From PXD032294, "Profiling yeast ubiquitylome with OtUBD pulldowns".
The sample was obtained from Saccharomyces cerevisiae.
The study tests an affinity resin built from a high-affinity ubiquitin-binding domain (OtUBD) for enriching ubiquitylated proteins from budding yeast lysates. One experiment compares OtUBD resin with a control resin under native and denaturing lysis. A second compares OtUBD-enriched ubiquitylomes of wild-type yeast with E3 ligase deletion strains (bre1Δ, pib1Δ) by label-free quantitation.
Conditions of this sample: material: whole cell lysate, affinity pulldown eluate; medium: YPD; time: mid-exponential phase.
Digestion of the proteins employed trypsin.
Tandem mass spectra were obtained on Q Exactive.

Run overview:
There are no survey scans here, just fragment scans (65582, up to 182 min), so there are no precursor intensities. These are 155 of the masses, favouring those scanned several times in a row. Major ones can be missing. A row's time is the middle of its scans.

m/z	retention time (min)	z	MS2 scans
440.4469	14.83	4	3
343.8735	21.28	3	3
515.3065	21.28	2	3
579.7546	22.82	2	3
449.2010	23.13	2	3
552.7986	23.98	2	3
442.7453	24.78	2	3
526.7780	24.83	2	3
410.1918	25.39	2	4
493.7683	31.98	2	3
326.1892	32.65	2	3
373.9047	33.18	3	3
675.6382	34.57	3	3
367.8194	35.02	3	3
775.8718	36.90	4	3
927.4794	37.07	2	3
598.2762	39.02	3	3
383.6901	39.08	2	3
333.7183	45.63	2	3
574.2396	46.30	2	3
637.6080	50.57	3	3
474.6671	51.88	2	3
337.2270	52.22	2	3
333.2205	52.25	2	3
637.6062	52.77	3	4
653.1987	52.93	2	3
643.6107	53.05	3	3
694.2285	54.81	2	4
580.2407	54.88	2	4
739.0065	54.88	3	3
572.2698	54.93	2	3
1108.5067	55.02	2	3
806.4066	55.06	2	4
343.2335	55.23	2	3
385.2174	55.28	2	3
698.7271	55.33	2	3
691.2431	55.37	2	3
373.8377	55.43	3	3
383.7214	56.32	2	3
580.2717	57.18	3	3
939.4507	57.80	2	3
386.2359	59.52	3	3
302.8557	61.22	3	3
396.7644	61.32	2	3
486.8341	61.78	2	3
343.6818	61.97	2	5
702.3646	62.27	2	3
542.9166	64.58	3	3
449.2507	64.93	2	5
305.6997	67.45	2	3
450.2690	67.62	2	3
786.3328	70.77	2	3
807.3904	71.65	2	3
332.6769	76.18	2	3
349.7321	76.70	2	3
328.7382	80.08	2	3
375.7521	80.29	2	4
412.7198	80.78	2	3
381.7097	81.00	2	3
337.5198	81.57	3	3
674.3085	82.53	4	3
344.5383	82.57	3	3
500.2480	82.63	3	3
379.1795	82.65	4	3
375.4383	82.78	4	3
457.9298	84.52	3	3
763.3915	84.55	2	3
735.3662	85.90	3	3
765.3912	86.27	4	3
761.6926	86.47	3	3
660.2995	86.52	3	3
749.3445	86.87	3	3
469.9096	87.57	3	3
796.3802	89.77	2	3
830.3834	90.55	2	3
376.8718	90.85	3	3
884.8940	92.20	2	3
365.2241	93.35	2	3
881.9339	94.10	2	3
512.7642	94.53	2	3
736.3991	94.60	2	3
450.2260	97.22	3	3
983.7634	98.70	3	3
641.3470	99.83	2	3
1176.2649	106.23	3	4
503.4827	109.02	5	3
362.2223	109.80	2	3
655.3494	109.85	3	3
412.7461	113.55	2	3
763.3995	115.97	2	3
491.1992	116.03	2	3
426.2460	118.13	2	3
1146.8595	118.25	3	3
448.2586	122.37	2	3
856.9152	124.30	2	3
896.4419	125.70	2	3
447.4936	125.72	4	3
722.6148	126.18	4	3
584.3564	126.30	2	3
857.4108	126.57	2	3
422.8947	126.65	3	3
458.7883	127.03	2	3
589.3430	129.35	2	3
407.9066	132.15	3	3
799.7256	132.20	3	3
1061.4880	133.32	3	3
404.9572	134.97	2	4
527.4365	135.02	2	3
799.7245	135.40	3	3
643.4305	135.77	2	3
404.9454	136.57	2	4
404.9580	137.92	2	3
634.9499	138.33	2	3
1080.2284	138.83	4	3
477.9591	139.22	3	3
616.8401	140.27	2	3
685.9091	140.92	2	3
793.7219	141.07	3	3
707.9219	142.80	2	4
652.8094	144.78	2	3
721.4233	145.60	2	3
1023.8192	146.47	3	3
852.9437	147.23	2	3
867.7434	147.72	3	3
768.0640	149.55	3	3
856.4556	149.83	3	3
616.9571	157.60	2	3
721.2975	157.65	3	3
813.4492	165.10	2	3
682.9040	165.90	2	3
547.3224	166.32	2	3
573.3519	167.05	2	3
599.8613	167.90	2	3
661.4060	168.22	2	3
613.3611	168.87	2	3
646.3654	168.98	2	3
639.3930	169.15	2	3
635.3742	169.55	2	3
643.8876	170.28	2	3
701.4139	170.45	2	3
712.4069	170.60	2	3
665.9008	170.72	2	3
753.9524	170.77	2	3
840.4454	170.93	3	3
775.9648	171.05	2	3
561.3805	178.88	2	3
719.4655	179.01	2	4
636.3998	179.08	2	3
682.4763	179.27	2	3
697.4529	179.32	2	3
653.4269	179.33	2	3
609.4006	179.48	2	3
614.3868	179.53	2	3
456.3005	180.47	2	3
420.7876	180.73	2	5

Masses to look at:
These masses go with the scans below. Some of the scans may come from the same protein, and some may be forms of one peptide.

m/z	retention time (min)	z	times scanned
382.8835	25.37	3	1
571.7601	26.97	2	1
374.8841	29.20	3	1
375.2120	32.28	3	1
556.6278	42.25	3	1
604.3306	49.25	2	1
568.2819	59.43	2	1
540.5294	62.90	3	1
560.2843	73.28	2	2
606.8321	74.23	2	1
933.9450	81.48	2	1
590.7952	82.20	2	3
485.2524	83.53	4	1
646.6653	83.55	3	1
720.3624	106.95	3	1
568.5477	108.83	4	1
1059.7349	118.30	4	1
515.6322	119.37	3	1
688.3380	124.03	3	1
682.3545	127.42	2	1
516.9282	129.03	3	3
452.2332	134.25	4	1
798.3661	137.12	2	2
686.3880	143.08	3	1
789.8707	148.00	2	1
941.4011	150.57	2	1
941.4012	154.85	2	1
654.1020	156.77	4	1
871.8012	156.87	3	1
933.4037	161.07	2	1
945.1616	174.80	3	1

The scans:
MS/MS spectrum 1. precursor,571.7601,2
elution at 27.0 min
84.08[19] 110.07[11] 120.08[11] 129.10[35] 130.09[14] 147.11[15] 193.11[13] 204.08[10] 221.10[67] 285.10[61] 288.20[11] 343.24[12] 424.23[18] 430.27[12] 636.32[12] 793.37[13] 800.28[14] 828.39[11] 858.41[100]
Sequence: M(ox)HPDTDSPVK, 0.90
Source protein: Sodium/potassium exporting P-type ATPase 1 (ENA1, P13587) (or a close relative)
Peaks accounted for: 147.11 -> y1; 343.24 -> y3; 430.27 -> y4; 858.41 -> y8; 285.10 -> b2; 800.28 -> b7; 129.10 -> y1-18; 130.09 -> y1-17; 221.10 -> b2-64; 84.08 -> imm(K-17); 110.07 -> imm(H)

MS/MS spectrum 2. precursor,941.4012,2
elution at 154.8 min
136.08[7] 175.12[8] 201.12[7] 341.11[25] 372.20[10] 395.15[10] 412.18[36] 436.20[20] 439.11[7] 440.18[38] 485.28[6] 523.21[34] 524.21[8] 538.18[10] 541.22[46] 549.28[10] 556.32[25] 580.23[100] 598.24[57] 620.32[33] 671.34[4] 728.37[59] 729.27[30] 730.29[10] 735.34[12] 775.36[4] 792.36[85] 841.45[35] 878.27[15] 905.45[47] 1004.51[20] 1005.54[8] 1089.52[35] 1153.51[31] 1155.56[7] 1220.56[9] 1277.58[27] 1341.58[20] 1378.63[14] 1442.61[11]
Sequence: (pyro)-QNDVTGMC(mmts)VIGDALNM(ox)R, 0.99
Source protein: Squalene epoxidase ERG1 (ERG1, P32476)
Peaks accounted for: 175.12 -> y1; 436.20 -> y3; 549.28 -> y4; 620.32 -> y5; 735.34 -> y6; 792.36 -> y7; 905.45 -> y8; 1004.51 -> y9; 1153.51 -> y10; 1341.58 -> y12; 1442.61 -> y13; 341.11 -> b3; 440.18 -> b4; 541.22 -> b5; 598.24 -> b6; 372.20 -> y3-64; 485.28 -> y4-64; 556.32 -> y5-64; 671.34 -> y6-64; 728.37 -> y7-64; 841.45 -> y8-64; 1089.52 -> y10-64; 1220.56 -> y11-64; 1277.58 -> y12-64; 1378.63 -> y13-64; 523.21 -> b5-18; 580.23 -> b6-18; 412.18 -> a4; 201.12 -> internal VT; 439.11 -> internal TGMC(mmts)

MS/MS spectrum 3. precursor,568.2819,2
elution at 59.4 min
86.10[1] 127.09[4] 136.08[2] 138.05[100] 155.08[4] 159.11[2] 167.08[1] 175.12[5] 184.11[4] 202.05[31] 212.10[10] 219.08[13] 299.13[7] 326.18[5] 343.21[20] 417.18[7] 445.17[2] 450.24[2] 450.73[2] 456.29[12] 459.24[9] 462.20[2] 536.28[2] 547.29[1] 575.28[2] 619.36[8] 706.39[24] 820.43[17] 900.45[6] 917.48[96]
Sequence: AM(ox)PNSYLPAR, 0.99
Source protein: Squalene epoxidase ERG1 (ERG1, P32476)
Peaks accounted for: 175.12 -> y1; 343.21 -> y3; 456.29 -> y4; 619.36 -> y5; 706.39 -> y6; 820.43 -> y7; 917.48 -> y8; 459.24 -> y8^2; 219.08 -> b2; 326.18 -> y3-17; 900.45 -> y8-17; 450.24 -> y8-18^2; 450.73 -> y8-17^2; 155.08 -> b2-64; 536.28 -> parent-64^2; 184.11 -> internal PN-28; 212.10 -> internal PN; 299.13 -> internal PNS; 462.20 -> internal PNSY; 575.28 -> internal PNSYL; 86.10 -> imm(L/I); 136.08 -> imm(Y)

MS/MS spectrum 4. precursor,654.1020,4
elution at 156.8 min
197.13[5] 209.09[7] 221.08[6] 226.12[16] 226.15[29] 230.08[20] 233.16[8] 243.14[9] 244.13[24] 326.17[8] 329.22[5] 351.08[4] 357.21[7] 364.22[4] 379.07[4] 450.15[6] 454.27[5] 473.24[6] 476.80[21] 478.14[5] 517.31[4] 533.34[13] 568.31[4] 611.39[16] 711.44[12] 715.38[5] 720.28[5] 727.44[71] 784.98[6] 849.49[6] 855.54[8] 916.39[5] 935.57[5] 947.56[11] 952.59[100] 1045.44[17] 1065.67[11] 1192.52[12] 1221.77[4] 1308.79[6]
Sequence: GGDC(mmts)VNKPVEFLSGVLPKPLQLTR, 0.99
Source protein: Squalene epoxidase ERG1 (ERG1, P32476)
Peaks accounted for: 517.31 -> y4; 727.44 -> y6; 364.22 -> y6^2; 855.54 -> y7; 952.59 -> y8; 476.80 -> y8^2; 1065.67 -> y9; 533.34 -> y9^2; 1221.77 -> y11; 611.39 -> y11^2; 1308.79 -> y12; 711.44 -> y13^2; 784.98 -> y14^2; 947.56 -> y17^2; 230.08 -> b3; 379.07 -> b4; 478.14 -> b5; 720.28 -> b7; 916.39 -> b9; 1045.44 -> b10; 1192.52 -> b11; 935.57 -> y8-17; 351.08 -> a4; 450.15 -> a5; 197.13 -> internal PV; 226.12 -> internal SGV-18; 226.15 -> internal KP; 243.14 -> internal NK; 244.13 -> internal SGV; 326.17 -> internal PVE; 357.21 -> internal LSGV; 454.27 -> internal KPVE; 473.24 -> internal PVEF

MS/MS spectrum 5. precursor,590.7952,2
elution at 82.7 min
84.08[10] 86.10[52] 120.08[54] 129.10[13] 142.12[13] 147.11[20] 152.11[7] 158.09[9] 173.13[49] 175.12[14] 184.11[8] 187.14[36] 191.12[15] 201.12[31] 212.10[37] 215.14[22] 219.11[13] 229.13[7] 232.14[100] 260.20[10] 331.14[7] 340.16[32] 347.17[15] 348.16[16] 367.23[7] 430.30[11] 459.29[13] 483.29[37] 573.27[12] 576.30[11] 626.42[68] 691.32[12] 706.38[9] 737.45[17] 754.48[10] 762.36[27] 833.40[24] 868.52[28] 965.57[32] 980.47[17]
Sequence: SLFAADSDNLK, 0.99
Source protein: Squalene epoxidase ERG1 (ERG1, P32476)
Peaks accounted for: 147.11 -> y1; 260.20 -> y2; 576.30 -> y5; 691.32 -> y6; 762.36 -> y7; 833.40 -> y8; 980.47 -> y9; 201.12 -> b2; 129.10 -> y1-18; 173.13 -> a2; 84.08 -> imm(K-17); 86.10 -> imm(L/I); 120.08 -> imm(F)

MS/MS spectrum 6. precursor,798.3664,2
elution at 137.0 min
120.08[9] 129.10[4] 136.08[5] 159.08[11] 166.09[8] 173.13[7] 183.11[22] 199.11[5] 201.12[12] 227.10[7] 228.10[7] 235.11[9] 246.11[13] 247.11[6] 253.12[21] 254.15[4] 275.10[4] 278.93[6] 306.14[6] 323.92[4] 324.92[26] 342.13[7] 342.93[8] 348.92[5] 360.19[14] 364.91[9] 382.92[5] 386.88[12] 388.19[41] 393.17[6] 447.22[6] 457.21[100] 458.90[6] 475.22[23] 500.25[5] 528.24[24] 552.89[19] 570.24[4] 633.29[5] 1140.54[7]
Sequence: DLPEDIDM(ox)DLFQK selected as M+1, 0.45 or something else, 0.55
Source protein: Sodium/potassium exporting P-type ATPase 1 (ENA1, P13587) (or a close relative), if the peptide is right
Peaks accounted for: 1140.54 -> y9; 570.24 -> b5; 129.10 -> y1-18; 201.12 -> a2; 120.08 -> imm(F)

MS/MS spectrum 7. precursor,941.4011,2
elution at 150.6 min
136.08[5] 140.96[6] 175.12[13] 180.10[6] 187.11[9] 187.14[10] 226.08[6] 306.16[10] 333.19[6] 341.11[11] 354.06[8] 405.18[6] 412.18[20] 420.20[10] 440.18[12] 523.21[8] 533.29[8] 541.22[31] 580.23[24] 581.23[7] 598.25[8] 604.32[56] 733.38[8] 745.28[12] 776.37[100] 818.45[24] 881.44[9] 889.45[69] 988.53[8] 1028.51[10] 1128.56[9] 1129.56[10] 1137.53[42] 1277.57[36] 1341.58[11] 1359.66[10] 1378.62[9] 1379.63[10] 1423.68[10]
The same precursor as scan 2, but 4 min earlier. A modification may sit on another residue here, which would move the fragments between the two sites. Recurring here: that scan's b3, b4, b5, b6, y1 and y12.
Sequence: (pyro)-QNDVTGM(ox)C(mmts)VIGDALNMR, 0.99
Source protein: Squalene epoxidase ERG1 (ERG1, P32476)
Peaks accounted for: 175.12 -> y1; 306.16 -> y2; 420.20 -> y3; 604.32 -> y5; 776.37 -> y7; 889.45 -> y8; 988.53 -> y9; 1137.53 -> y10; 1341.58 -> y12; 226.08 -> b2; 341.11 -> b3; 440.18 -> b4; 541.22 -> b5; 598.25 -> b6; 745.28 -> b7; 1277.57 -> y12-64; 1378.62 -> y13-64; 523.21 -> b5-18; 580.23 -> b6-18; 581.23 -> b6-17; 412.18 -> a4; 354.06 -> internal GM(ox)C(mmts); 405.18 -> internal VTGM(ox); 1379.63 -> y13-64 isotope

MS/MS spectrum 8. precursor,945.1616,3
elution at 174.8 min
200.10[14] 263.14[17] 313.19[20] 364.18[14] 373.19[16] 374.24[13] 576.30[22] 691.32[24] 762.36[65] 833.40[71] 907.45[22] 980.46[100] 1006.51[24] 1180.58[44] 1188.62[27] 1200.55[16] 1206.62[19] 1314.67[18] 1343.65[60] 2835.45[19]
Sequence: KSYDSVINVLSVALYSLFAADSDNLK selected as M+1, 0.90
Source protein: Squalene epoxidase ERG1 (ERG1, P32476)
Peaks accounted for: 374.24 -> y3; 576.30 -> y5; 691.32 -> y6; 762.36 -> y7; 833.40 -> y8; 980.46 -> y9; 1180.58 -> y11; 1343.65 -> y12; 907.45 -> b8; 1006.51 -> b9; 1206.62 -> b11; 1188.62 -> b11-18

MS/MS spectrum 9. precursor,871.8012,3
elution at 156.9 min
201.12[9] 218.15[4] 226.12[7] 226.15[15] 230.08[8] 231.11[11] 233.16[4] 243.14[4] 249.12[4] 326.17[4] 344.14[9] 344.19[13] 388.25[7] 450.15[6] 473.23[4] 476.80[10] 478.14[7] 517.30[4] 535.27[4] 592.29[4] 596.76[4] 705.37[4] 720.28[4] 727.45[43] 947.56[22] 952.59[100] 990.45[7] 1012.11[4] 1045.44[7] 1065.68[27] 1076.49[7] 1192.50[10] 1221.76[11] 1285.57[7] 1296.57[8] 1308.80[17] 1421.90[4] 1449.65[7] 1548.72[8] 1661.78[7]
The same neutral mass as scan 4, at another charge and at about the same time. Shared peaks include scan 4's b11, y6, y8, y8^2, y9, y11, y12 and y17^2.
Sequence: GGDC(mmts)VNKPVEFLSGVLPKPLQLTR, 0.90
Source protein: Squalene epoxidase ERG1 (ERG1, P32476)
Peaks accounted for: 727.45 -> y6; 952.59 -> y8; 476.80 -> y8^2; 1065.68 -> y9; 1221.76 -> y11; 1308.80 -> y12; 1421.90 -> y13; 947.56 -> y17^2; 230.08 -> b3; 478.14 -> b5; 720.28 -> b7; 1045.44 -> b10; 1192.50 -> b11; 596.76 -> b11^2; 1449.65 -> b14; 1548.72 -> b15; 1661.78 -> b16; 450.15 -> a5; 201.12 -> internal LS; 226.15 -> internal KP; 243.14 -> internal NK; 326.17 -> internal PVE

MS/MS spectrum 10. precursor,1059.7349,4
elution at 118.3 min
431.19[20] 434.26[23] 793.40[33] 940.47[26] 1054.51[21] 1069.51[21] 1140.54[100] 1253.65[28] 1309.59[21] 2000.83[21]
Sequence: STNQSNENDQSSLSQHNEKPGSAQFEHIAEFPFDSTVK selected as M+1, 0.45 or STNQSNENDQSSLSQHNEKPGSAQ(deam)FEHIAEFPFDSTVK, 0.05 or something else, 0.50
The extra dalton could be deamidation or an isotope peak.
Source protein: Sodium/potassium exporting P-type ATPase 1 (ENA1, P13587) (or a close relative), if the peptide is right
Peaks accounted for, taking the likeliest candidate: 434.26 -> y4; 793.40 -> y7; 940.47 -> y8; 1069.51 -> y9; 1140.54 -> y10; 1253.65 -> y11; 431.19 -> b4; 2000.83 -> b18

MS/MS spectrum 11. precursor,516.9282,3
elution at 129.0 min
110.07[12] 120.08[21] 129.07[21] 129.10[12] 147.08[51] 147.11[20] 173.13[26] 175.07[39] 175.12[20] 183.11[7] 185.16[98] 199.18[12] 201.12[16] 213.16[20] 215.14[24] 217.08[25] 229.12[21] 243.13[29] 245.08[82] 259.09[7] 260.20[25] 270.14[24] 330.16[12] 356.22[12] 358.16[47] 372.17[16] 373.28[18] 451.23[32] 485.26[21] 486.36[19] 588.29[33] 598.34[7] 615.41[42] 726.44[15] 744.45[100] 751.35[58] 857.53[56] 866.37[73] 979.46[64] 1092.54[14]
Sequence: VLDELLDYHFER, 0.99
Source protein: Squalene epoxidase ERG1 (ERG1, P32476)
Peaks accounted for: 175.12 -> y1; 451.23 -> y3; 588.29 -> y4; 751.35 -> y5; 866.37 -> y6; 979.46 -> y7; 1092.54 -> y8; 213.16 -> b2; 185.16 -> a2; 356.22 -> internal ELL; 358.16 -> internal LDE; 110.07 -> imm(H); 120.08 -> imm(F)

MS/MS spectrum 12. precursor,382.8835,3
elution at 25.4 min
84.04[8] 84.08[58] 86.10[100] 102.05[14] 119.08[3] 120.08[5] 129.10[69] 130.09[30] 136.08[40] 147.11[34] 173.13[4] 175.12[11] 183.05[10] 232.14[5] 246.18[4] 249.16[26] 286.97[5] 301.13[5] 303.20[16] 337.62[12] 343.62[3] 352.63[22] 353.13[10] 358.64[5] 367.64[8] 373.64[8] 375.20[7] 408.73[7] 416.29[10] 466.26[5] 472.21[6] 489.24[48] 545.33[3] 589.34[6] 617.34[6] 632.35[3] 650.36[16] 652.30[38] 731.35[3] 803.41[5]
Sequence: SKKEEELGVK, 0.99
Source protein: Transcription regulatory protein SNF2 (SNF2, P22082)
Peaks accounted for: 147.11 -> y1; 246.18 -> y2; 303.20 -> y3; 416.29 -> y4; 545.33 -> y5; 803.41 -> y7; 466.26 -> y8^2; 731.35 -> b6; 129.10 -> y1-18; 130.09 -> y1-17; 84.04 -> imm(E-18); 84.08 -> imm(K-17); 86.10 -> imm(L/I); 102.05 -> imm(E)

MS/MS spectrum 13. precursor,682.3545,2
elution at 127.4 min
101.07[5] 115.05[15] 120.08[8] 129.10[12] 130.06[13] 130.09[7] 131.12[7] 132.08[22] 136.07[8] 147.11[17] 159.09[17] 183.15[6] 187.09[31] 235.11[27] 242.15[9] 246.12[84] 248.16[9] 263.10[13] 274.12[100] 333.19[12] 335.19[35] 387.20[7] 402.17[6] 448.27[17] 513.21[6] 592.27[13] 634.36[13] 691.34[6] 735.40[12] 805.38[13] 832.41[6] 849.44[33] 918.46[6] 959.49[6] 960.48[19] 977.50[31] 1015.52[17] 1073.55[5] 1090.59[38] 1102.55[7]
Sequence: SWLQNTWISTK, 0.99
Source protein: Sodium/potassium exporting P-type ATPase 1 (ENA1, P13587) (or a close relative)
Peaks accounted for: 147.11 -> y1; 248.16 -> y2; 335.19 -> y3; 448.27 -> y4; 634.36 -> y5; 735.40 -> y6; 849.44 -> y7; 977.50 -> y8; 1090.59 -> y9; 274.12 -> b2; 387.20 -> b3; 129.10 -> y1-18; 130.09 -> y1-17; 832.41 -> y7-17; 959.49 -> y8-18; 960.48 -> y8-17; 1073.55 -> y9-17; 246.12 -> a2; 242.15 -> internal LQ; 402.17 -> internal NTW; 101.07 -> imm(Q); 159.09 -> imm(W)

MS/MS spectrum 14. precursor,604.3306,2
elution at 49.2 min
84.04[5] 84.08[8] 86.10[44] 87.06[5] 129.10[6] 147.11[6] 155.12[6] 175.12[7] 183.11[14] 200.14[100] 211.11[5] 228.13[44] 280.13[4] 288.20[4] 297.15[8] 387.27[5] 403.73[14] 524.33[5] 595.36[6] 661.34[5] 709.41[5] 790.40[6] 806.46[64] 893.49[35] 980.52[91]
Sequence: NLSSPNAHVIR, 0.99
Source protein: Sodium/potassium exporting P-type ATPase 1 (ENA1, P13587) (or a close relative)
Peaks accounted for: 175.12 -> y1; 288.20 -> y2; 387.27 -> y3; 524.33 -> y4; 595.36 -> y5; 709.41 -> y6; 806.46 -> y7; 403.73 -> y7^2; 893.49 -> y8; 980.52 -> y9; 228.13 -> b2; 211.11 -> b2-17; 297.15 -> b3-18; 87.06 -> a1; 200.14 -> a2; 86.10 -> imm(L/I)

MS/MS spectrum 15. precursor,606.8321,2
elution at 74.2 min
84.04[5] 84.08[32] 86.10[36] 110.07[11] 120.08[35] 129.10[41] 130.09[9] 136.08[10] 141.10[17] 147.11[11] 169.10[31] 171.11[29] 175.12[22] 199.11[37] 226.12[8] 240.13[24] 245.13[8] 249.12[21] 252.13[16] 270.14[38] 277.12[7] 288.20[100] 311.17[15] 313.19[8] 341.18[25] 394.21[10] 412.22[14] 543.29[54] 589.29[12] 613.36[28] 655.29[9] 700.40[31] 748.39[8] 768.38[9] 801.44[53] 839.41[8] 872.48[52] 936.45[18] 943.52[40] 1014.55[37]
Sequence: TPAAATSPIDIR, 0.99
Source protein: Transcription regulatory protein SNF2 (SNF2, P22082)
Peaks accounted for: 175.12 -> y1; 288.20 -> y2; 613.36 -> y5; 700.40 -> y6; 801.44 -> y7; 872.48 -> y8; 943.52 -> y9; 1014.55 -> y10; 199.11 -> b2; 270.14 -> b3; 341.18 -> b4; 412.22 -> b5; 252.13 -> b3-18; 394.21 -> b5-18; 171.11 -> a2; 313.19 -> a4; 141.10 -> internal PA-28; 169.10 -> internal PA; 240.13 -> internal PAA; 311.17 -> internal PAAA; 86.10 -> imm(L/I)

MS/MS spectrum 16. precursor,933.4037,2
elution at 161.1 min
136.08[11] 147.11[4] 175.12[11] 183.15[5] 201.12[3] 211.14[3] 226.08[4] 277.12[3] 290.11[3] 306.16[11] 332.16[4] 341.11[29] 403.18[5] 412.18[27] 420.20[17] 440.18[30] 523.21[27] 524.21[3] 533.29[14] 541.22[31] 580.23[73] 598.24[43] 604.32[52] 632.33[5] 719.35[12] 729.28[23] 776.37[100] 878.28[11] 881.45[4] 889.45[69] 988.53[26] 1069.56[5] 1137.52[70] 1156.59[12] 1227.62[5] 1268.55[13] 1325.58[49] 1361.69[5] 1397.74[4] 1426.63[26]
Relative to scan 7, the neutral mass is about 15.99 Da lighter. Recurring here: scan 7's y1, y2, y3, y5, y7, y8, y9 and y10. Moved by the same mass: scan 7's b7 to 729.28, y12 to 1325.58.
Sequence: (pyro)-QNDVTGMC(mmts)VIGDALNMR, 0.99
Source protein: Squalene epoxidase ERG1 (ERG1, P32476)
Peaks accounted for: 175.12 -> y1; 306.16 -> y2; 420.20 -> y3; 533.29 -> y4; 604.32 -> y5; 719.35 -> y6; 776.37 -> y7; 889.45 -> y8; 988.53 -> y9; 1137.52 -> y10; 1268.55 -> y11; 1325.58 -> y12; 1426.63 -> y13; 226.08 -> b2; 341.11 -> b3; 440.18 -> b4; 541.22 -> b5; 598.24 -> b6; 729.28 -> b7; 878.28 -> b8; 403.18 -> y3-17; 523.21 -> b5-18; 580.23 -> b6-18; 412.18 -> a4; 201.12 -> internal VT; 290.11 -> internal TGM

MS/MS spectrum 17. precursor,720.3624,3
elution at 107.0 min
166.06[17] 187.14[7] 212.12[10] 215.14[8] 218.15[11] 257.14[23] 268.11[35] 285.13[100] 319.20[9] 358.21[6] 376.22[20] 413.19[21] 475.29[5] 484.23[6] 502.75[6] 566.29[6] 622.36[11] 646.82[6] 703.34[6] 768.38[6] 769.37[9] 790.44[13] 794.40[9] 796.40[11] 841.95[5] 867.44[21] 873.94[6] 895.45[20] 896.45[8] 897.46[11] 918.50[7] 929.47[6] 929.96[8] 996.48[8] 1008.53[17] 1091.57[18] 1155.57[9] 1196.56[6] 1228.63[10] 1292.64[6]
Sequence: FHQAGINVHM(ox)LTGDFVGTAK, 0.99
Source protein: Sodium/potassium exporting P-type ATPase 1 (ENA1, P13587) (or a close relative)
Peaks accounted for: 218.15 -> y2; 319.20 -> y3; 376.22 -> y4; 475.29 -> y5; 622.36 -> y6; 794.40 -> y8; 895.45 -> y9; 1008.53 -> y10; 1155.57 -> y11; 1292.64 -> y12; 646.82 -> y12^2; 873.94 -> y17^2; 285.13 -> b2; 413.19 -> b3; 484.23 -> b4; 768.38 -> b7; 867.44 -> b8; 502.75 -> b9^2; 769.37 -> b14^2; 358.21 -> y4-18; 1091.57 -> y11-64; 1228.63 -> y12-64; 841.95 -> y17-64^2; 929.47 -> y18-17^2; 703.34 -> b13-17^2; 257.14 -> a2; 187.14 -> internal LT-28; 215.14 -> internal LT

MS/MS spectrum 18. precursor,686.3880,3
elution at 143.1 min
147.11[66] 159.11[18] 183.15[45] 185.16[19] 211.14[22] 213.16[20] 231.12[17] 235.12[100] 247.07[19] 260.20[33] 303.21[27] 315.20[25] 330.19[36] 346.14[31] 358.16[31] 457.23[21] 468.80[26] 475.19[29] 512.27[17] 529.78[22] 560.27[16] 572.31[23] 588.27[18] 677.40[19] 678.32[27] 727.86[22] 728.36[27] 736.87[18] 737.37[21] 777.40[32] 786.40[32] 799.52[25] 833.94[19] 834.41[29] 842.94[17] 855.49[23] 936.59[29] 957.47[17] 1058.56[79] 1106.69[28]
Sequence: HPLTGGGMTVGLHDVVLLIK, 0.99
Source protein: Squalene epoxidase ERG1 (ERG1, P32476)
Peaks accounted for: 147.11 -> y1; 260.20 -> y2; 799.52 -> y7; 936.59 -> y8; 468.80 -> y8^2; 1106.69 -> y10; 855.49 -> y17^2; 235.12 -> b2; 736.87 -> b15^2; 786.40 -> b16^2; 842.94 -> b17^2; 330.19 -> b3-18; 678.32 -> b14-18^2; 727.86 -> b15-18^2; 777.40 -> b16-18^2; 833.94 -> b17-18^2; 183.15 -> internal PL-28; 185.16 -> internal VL-28; 211.14 -> internal PL; 213.16 -> internal VL; 728.36 -> b15-18^2 isotope; 737.37 -> b15^2 isotope

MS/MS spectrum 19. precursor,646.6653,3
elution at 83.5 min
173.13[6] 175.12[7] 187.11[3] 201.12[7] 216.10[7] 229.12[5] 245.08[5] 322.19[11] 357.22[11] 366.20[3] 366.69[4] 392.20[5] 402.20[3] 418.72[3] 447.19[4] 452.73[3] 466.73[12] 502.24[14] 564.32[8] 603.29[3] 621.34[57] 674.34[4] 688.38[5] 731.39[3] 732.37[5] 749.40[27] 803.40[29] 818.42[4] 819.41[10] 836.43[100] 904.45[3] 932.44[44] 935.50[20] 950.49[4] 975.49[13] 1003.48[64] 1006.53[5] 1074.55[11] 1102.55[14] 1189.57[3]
Sequence: SLRPSFDEAVSQGK(gg)FR, 0.90
Source protein: Squalene epoxidase ERG1 (ERG1, P32476)
Peaks accounted for: 175.12 -> y1; 322.19 -> y2; 564.32 -> y3; 621.34 -> y4; 749.40 -> y5; 836.43 -> y6; 418.72 -> y6^2; 935.50 -> y7; 1006.53 -> y8; 201.12 -> b2; 357.22 -> b3; 688.38 -> b6; 803.40 -> b7; 402.20 -> b7^2; 932.44 -> b8; 466.73 -> b8^2; 1003.48 -> b9; 502.24 -> b9^2; 1102.55 -> b10; 1189.57 -> b11; 366.69 -> y5-17^2; 818.42 -> y6-18; 819.41 -> y6-17; 173.13 -> a2; 904.45 -> a8; 975.49 -> a9; 1074.55 -> a10; 187.11 -> internal VS; 216.10 -> internal SQ; 245.08 -> internal DE; 447.19 -> internal PSFD

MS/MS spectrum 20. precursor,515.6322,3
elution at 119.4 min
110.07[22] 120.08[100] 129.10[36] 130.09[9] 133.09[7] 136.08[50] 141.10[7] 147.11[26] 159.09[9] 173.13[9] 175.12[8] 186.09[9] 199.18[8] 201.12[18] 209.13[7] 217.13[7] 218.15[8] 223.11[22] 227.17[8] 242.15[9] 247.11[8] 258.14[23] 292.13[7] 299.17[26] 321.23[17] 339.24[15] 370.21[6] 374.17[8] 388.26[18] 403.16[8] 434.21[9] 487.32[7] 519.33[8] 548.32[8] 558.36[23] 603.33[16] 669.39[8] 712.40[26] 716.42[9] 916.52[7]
Sequence: KPIPFEFQAVIQK, 0.99
Source protein: Transcription regulatory protein SNF2 (SNF2, P22082)
Peaks accounted for: 147.11 -> y1; 388.26 -> y3; 487.32 -> y4; 558.36 -> y5; 339.24 -> b3; 712.40 -> b6; 129.10 -> y1-18; 130.09 -> y1-17; 258.14 -> y2-17; 669.39 -> y6-17; 209.13 -> b2-17; 321.23 -> b3-18; 242.15 -> internal IQ; 299.17 -> internal QAV; 374.17 -> internal PFE; 120.08 -> imm(F)

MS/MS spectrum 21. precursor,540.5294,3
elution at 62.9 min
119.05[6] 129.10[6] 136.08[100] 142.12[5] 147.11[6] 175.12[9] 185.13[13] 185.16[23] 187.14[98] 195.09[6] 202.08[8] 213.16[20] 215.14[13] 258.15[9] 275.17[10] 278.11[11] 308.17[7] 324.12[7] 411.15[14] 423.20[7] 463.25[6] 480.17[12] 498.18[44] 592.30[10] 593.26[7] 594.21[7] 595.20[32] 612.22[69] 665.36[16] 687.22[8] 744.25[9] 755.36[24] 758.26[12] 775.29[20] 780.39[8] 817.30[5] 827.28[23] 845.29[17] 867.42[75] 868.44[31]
Sequence: LGHDC(mmts)DGTYNSSC(mmts)R, 0.99
Source protein: Sodium/potassium exporting P-type ATPase 1 (ENA1, P13587) (or a close relative)
Peaks accounted for: 175.12 -> y1; 324.12 -> y2; 411.15 -> y3; 498.18 -> y4; 612.22 -> y5; 775.29 -> y6; 308.17 -> b3; 423.20 -> b4; 687.22 -> b6; 744.25 -> b7; 845.29 -> b8; 480.17 -> y4-18; 594.21 -> y5-18; 595.20 -> y5-17; 758.26 -> y6-17; 827.28 -> b8-18; 817.30 -> a8; 195.09 -> internal GH; 202.08 -> internal NS; 278.11 -> internal YN; 136.08 -> imm(Y)

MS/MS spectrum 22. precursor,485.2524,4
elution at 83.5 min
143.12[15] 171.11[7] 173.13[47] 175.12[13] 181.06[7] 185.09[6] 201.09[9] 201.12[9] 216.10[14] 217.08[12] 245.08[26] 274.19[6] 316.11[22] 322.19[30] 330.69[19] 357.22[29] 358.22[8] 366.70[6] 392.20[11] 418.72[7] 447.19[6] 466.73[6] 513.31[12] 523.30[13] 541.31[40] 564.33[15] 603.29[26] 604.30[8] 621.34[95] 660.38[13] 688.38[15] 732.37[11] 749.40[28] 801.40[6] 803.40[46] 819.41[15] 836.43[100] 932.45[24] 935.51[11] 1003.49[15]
Same neutral mass as scan 19, at another charge and at about the same time. Shared peaks include that scan's y1, y2, y3, y4, y5, y6, y6^2 and y7.
Sequence: SLRPSFDEAVSQGK(gg)FR, 0.90
Source protein: Squalene epoxidase ERG1 (ERG1, P32476)
Peaks accounted for: 175.12 -> y1; 322.19 -> y2; 564.33 -> y3; 621.34 -> y4; 749.40 -> y5; 836.43 -> y6; 418.72 -> y6^2; 935.51 -> y7; 201.12 -> b2; 357.22 -> b3; 541.31 -> b5; 688.38 -> b6; 803.40 -> b7; 932.45 -> b8; 466.73 -> b8^2; 1003.49 -> b9; 732.37 -> y5-17; 819.41 -> y6-17; 523.30 -> b5-18; 173.13 -> a2; 513.31 -> a5; 660.38 -> a6; 143.12 -> internal AV-28; 171.11 -> internal AV; 185.09 -> internal PS; 201.09 -> internal EA; 216.10 -> internal SQ; 217.08 -> internal DE-28; 245.08 -> internal DE; 316.11 -> internal DEA; 447.19 -> internal PSFD

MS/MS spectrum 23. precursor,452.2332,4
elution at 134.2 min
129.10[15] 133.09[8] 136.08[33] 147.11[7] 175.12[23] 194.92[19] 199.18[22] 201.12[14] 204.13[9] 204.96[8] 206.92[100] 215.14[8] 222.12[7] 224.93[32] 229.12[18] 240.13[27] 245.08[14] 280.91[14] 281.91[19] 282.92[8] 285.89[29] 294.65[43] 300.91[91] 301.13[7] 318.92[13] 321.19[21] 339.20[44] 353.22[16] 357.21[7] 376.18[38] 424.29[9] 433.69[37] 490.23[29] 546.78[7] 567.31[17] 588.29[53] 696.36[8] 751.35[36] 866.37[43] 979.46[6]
Compared with scan 11, this peptide measures about 257.14 Da heavier. The peaks in common include that scan's y1, y4, y5, y6 and y7.
Sequence: EKVLDELLDYHFER, 0.99
Source protein: Squalene epoxidase ERG1 (ERG1, P32476)
Peaks accounted for: 175.12 -> y1; 588.29 -> y4; 294.65 -> y4^2; 751.35 -> y5; 376.18 -> y5^2; 866.37 -> y6; 433.69 -> y6^2; 979.46 -> y7; 490.23 -> y7^2; 546.78 -> y8^2; 357.21 -> b3; 240.13 -> b2-18; 339.20 -> b3-18; 567.31 -> b5-18; 696.36 -> b6-18; 201.12 -> internal LD-28; 229.12 -> internal LD; 245.08 -> internal DE; 301.13 -> internal YH; 136.08 -> imm(Y)

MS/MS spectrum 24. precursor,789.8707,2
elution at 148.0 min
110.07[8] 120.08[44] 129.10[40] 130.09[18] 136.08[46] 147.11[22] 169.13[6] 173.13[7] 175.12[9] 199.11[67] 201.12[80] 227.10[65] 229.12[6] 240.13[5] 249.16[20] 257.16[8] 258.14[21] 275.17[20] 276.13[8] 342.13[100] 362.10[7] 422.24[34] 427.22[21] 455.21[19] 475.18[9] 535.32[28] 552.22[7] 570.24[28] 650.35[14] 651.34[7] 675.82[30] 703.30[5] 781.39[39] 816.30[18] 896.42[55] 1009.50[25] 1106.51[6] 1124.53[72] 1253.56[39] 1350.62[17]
Sequence: DLPEDIDMDLFQK, 0.99
Source protein: Sodium/potassium exporting P-type ATPase 1 (ENA1, P13587) (or a close relative)
Peaks accounted for: 147.11 -> y1; 275.17 -> y2; 422.24 -> y3; 535.32 -> y4; 650.35 -> y5; 781.39 -> y6; 896.42 -> y7; 1009.50 -> y8; 1124.53 -> y9; 1253.56 -> y10; 1350.62 -> y11; 675.82 -> y11^2; 229.12 -> b2; 455.21 -> b4; 570.24 -> b5; 129.10 -> y1-18; 130.09 -> y1-17; 257.16 -> y2-18; 258.14 -> y2-17; 1106.51 -> y9-18; 552.22 -> b5-18; 201.12 -> a2; 427.22 -> a4; 199.11 -> internal PE-28; 227.10 -> internal PE; 276.13 -> internal FQ; 342.13 -> internal PED; 362.10 -> internal DMD; 475.18 -> internal DIDM; 120.08 -> imm(F)

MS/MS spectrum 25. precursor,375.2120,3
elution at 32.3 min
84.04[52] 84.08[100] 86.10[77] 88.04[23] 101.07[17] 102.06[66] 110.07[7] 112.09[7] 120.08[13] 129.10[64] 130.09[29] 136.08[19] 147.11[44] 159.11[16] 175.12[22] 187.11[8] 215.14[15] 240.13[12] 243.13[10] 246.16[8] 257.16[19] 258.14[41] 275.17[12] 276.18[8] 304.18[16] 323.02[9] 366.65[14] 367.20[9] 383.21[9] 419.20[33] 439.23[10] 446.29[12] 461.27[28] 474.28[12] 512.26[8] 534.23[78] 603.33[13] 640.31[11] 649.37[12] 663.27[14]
Sequence: KLEIQQ(deam)HAR, 0.80 or KLEIQ(deam)QHAR, 0.05 or something else, 0.15
Positional isomers that this scan does not fully resolve.
Source protein: Large ribosomal subunit protein eL43A (RPL43A, P0CX25)
Peaks accounted for, taking the likeliest candidate: 175.12 -> y1; 246.16 -> y2; 383.21 -> y3; 512.26 -> y4; 640.31 -> y5; 84.04 -> imm(E-18); 84.08 -> imm(K-17); 86.10 -> imm(L/I); 101.07 -> imm(Q); 102.06 -> imm(E); 110.07 -> imm(H); 112.09 -> imm(R-17)

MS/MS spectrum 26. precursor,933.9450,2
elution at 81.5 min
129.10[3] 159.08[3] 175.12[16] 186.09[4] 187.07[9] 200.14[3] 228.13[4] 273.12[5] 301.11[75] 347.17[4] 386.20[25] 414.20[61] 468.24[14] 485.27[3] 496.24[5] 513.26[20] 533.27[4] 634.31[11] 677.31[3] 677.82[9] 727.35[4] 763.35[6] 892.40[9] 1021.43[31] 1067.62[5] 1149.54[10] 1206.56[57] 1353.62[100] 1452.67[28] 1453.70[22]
Sequence: DANLVFGKEEETSVGDR selected as M+1, 0.90
Source protein: Sodium/potassium exporting P-type ATPase 1 (ENA1, P13587) (or a close relative)
Peaks accounted for: 175.12 -> y1; 347.17 -> y3; 533.27 -> y5; 634.31 -> y6; 763.35 -> y7; 892.40 -> y8; 1021.43 -> y9; 1149.54 -> y10; 1206.56 -> y11; 1353.62 -> y12; 677.31 -> y12^2; 187.07 -> b2; 301.11 -> b3; 414.20 -> b4; 513.26 -> b5; 496.24 -> b5-17; 159.08 -> a2; 273.12 -> a3; 386.20 -> a4; 485.27 -> a5; 186.09 -> internal AN; 200.14 -> internal NL-28; 228.13 -> internal NL; 677.82 -> y12^2 isotope

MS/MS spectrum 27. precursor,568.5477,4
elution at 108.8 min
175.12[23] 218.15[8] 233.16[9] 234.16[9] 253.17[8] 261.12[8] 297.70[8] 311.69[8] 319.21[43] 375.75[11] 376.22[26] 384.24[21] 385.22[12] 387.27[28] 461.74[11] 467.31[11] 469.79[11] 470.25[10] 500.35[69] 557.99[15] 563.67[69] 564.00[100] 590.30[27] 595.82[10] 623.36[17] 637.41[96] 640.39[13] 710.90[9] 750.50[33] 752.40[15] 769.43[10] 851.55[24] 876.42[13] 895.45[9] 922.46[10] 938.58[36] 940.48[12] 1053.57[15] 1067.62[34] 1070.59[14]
Against scan 17, this peptide measures about 112.10 Da heavier. Shared peaks include that scan's y2, y4 and y9.
Sequence: KFHQAGINVHMLTGDFVGTAK, 0.60 or something else, 0.40
Source protein: Sodium/potassium exporting P-type ATPase 1 (ENA1, P13587) (or a close relative), if the peptide is right
Peaks accounted for: 218.15 -> y2; 376.22 -> y4; 895.45 -> y9

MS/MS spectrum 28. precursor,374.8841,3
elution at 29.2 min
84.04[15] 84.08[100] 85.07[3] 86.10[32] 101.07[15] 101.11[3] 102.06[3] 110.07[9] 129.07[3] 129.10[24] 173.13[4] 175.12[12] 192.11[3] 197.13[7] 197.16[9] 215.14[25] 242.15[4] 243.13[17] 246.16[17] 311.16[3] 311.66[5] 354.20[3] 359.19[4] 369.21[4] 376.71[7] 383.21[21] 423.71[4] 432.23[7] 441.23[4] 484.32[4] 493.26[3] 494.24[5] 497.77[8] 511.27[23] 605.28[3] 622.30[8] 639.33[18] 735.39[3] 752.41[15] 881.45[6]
Sequence: KLEIQQHAR, 0.99
Source protein: Large ribosomal subunit protein eL43A (RPL43A, P0CX25)
Peaks accounted for: 175.12 -> y1; 246.16 -> y2; 383.21 -> y3; 192.11 -> y3^2; 511.27 -> y4; 639.33 -> y5; 752.41 -> y6; 376.71 -> y6^2; 881.45 -> y7; 441.23 -> y7^2; 497.77 -> y8^2; 493.26 -> y4-18; 494.24 -> y4-17; 622.30 -> y5-17; 311.66 -> y5-17^2; 735.39 -> y6-17; 432.23 -> y7-18^2; 354.20 -> b3-17; 101.11 -> a1; 369.21 -> parent-17^3; 215.14 -> internal LE-28; 242.15 -> internal IQ; 243.13 -> internal LE; 84.04 -> imm(E-18); 84.08 -> imm(K-17); 86.10 -> imm(L/I); 101.07 -> imm(Q); 102.06 -> imm(E); 110.07 -> imm(H)

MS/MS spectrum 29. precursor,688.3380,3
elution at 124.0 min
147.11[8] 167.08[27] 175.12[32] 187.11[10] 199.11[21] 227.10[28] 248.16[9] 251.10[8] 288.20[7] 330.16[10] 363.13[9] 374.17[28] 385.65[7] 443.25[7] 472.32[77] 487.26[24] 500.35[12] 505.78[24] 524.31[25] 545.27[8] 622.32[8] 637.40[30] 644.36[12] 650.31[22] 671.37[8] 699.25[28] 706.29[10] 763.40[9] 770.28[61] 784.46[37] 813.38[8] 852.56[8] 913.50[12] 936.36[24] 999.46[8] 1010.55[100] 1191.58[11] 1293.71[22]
Sequence: NEHGM(ox)NAPSVPEFIYLTK, 0.99
Source protein: Transcription regulatory protein SNF2 (SNF2, P22082)
Peaks accounted for: 147.11 -> y1; 248.16 -> y2; 524.31 -> y4; 784.46 -> y6; 913.50 -> y7; 1010.55 -> y8; 505.78 -> y8^2; 1293.71 -> y11; 699.25 -> b6; 770.28 -> b7; 385.65 -> b7^2; 363.13 -> b3-18; 706.29 -> b7-64; 936.36 -> b9-18; 187.11 -> internal SV; 199.11 -> internal PE-28; 227.10 -> internal PE; 374.17 -> internal PEF; 487.26 -> internal PEFI; 650.31 -> internal PEFIY; 763.40 -> internal PEFIYL

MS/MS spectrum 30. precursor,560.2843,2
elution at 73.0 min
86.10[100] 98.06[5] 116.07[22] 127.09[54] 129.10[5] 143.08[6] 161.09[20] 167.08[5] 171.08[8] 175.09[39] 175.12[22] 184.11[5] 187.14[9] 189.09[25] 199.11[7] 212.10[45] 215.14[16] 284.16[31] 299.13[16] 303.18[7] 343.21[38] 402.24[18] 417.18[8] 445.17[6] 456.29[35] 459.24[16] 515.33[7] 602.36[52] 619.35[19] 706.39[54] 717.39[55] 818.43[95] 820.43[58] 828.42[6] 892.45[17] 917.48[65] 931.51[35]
Relative to scan 3, this peptide measures about 16.00 Da lighter. Shared peaks include that scan's y1, y3, y4, y5, y6, y7, y8 and y8^2.
Sequence: AMPNSYLPAR, 0.99
Source protein: Squalene epoxidase ERG1 (ERG1, P32476)
Peaks accounted for: 175.12 -> y1; 343.21 -> y3; 456.29 -> y4; 619.35 -> y5; 706.39 -> y6; 820.43 -> y7; 917.48 -> y8; 459.24 -> y8^2; 175.09 -> a2; 184.11 -> internal PN-28; 212.10 -> internal PN; 299.13 -> internal PNS; 86.10 -> imm(L/I)

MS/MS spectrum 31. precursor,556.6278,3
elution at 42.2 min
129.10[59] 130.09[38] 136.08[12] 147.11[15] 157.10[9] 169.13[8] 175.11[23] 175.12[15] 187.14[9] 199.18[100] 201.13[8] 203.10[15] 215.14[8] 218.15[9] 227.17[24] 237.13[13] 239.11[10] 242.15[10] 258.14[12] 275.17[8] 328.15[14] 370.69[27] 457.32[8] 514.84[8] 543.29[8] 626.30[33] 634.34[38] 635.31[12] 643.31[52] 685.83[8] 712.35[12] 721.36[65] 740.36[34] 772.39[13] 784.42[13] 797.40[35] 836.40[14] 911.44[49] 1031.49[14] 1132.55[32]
Sequence: LIATHTNLERDEQK, 0.99
Source protein: Transcription regulatory protein SNF2 (SNF2, P22082)
Peaks accounted for: 147.11 -> y1; 275.17 -> y2; 1031.49 -> y8; 1132.55 -> y9; 635.31 -> y10^2; 685.83 -> y11^2; 721.36 -> y12^2; 227.17 -> b2; 129.10 -> y1-18; 130.09 -> y1-17; 258.14 -> y2-17; 626.30 -> y10-18^2; 712.35 -> y12-18^2; 199.18 -> a2; 239.11 -> internal TH

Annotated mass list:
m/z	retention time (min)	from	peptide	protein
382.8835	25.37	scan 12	SKKEEELGVK	SNF2
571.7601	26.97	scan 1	M(ox)HPDTDSPVK	ENA1 (or a close relative)
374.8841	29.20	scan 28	KLEIQQHAR	RPL43A
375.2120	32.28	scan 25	KLEIQQ(deam)HAR (site uncertain)	RPL43A
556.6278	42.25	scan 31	LIATHTNLERDEQK	SNF2
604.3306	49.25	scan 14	NLSSPNAHVIR	ENA1 (or a close relative)
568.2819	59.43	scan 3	AM(ox)PNSYLPAR	ERG1
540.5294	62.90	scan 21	LGHDC(mmts)DGTYNSSC(mmts)R	ENA1 (or a close relative)
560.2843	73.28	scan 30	AMPNSYLPAR	ERG1
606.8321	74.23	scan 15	TPAAATSPIDIR	SNF2
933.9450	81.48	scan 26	DANLVFGKEEETSVGDR selected as M+1	ENA1 (or a close relative)
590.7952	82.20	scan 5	SLFAADSDNLK	ERG1
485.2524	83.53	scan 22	SLRPSFDEAVSQGK(gg)FR	ERG1
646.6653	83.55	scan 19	SLRPSFDEAVSQGK(gg)FR	ERG1
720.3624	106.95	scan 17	FHQAGINVHM(ox)LTGDFVGTAK	ENA1 (or a close relative)
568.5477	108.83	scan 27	KFHQAGINVHMLTGDFVGTAK (uncertain)	ENA1 (or a close relative), if the peptide is right
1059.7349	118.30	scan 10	STNQSNENDQSSLSQHNEKPGSAQFEHIAEFPFDSTVK selected as M+1 (only a guess)	ENA1 (or a close relative), if the peptide is right
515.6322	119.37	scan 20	KPIPFEFQAVIQK	SNF2
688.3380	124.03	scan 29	NEHGM(ox)NAPSVPEFIYLTK	SNF2
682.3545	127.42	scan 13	SWLQNTWISTK	ENA1 (or a close relative)
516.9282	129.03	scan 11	VLDELLDYHFER	ERG1
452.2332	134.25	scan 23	EKVLDELLDYHFER	ERG1
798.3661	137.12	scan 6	DLPEDIDM(ox)DLFQK selected as M+1 (only a guess)	ENA1 (or a close relative), if the peptide is right
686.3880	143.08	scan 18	HPLTGGGMTVGLHDVVLLIK	ERG1
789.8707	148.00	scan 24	DLPEDIDMDLFQK	ENA1 (or a close relative)
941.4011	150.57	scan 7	(pyro)-QNDVTGM(ox)C(mmts)VIGDALNMR	ERG1
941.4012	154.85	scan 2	(pyro)-QNDVTGMC(mmts)VIGDALNM(ox)R	ERG1
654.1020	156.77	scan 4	GGDC(mmts)VNKPVEFLSGVLPKPLQLTR	ERG1
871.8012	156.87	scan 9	GGDC(mmts)VNKPVEFLSGVLPKPLQLTR	ERG1
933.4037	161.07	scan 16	(pyro)-QNDVTGMC(mmts)VIGDALNMR	ERG1
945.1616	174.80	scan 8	KSYDSVINVLSVALYSLFAADSDNLK selected as M+1	ERG1

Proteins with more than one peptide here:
- Scans 1, 13, 14, 17, 21, 24 and 26: 7 peptides of Sodium/potassium exporting P-type ATPase 1 (ENA1, P13587). These scans cover residues 124-134, 189-205, 254-264, 441-453, 662-681, 924-937 and 971-980 of its 1091 residues. Each could also come from a close relative. Scans 6, 10 and 27 may belong here too.
- Scans 2, 3, 4, 5, 7, 8, 9, 11, 16, 18, 19, 22, 23 and 30: 9 peptides of Squalene epoxidase ERG1 (ERG1, P32476). These scans cover residues 298-360, 371-410 and 423-446 of its 496 residues.
- Scans 12, 15, 20, 29 and 31: 5 peptides of Transcription regulatory protein SNF2 (SNF2, P22082). These scans cover residues 25-42, 270-282, 633-646, 1305-1314 and 1536-1547 of its 1703 residues.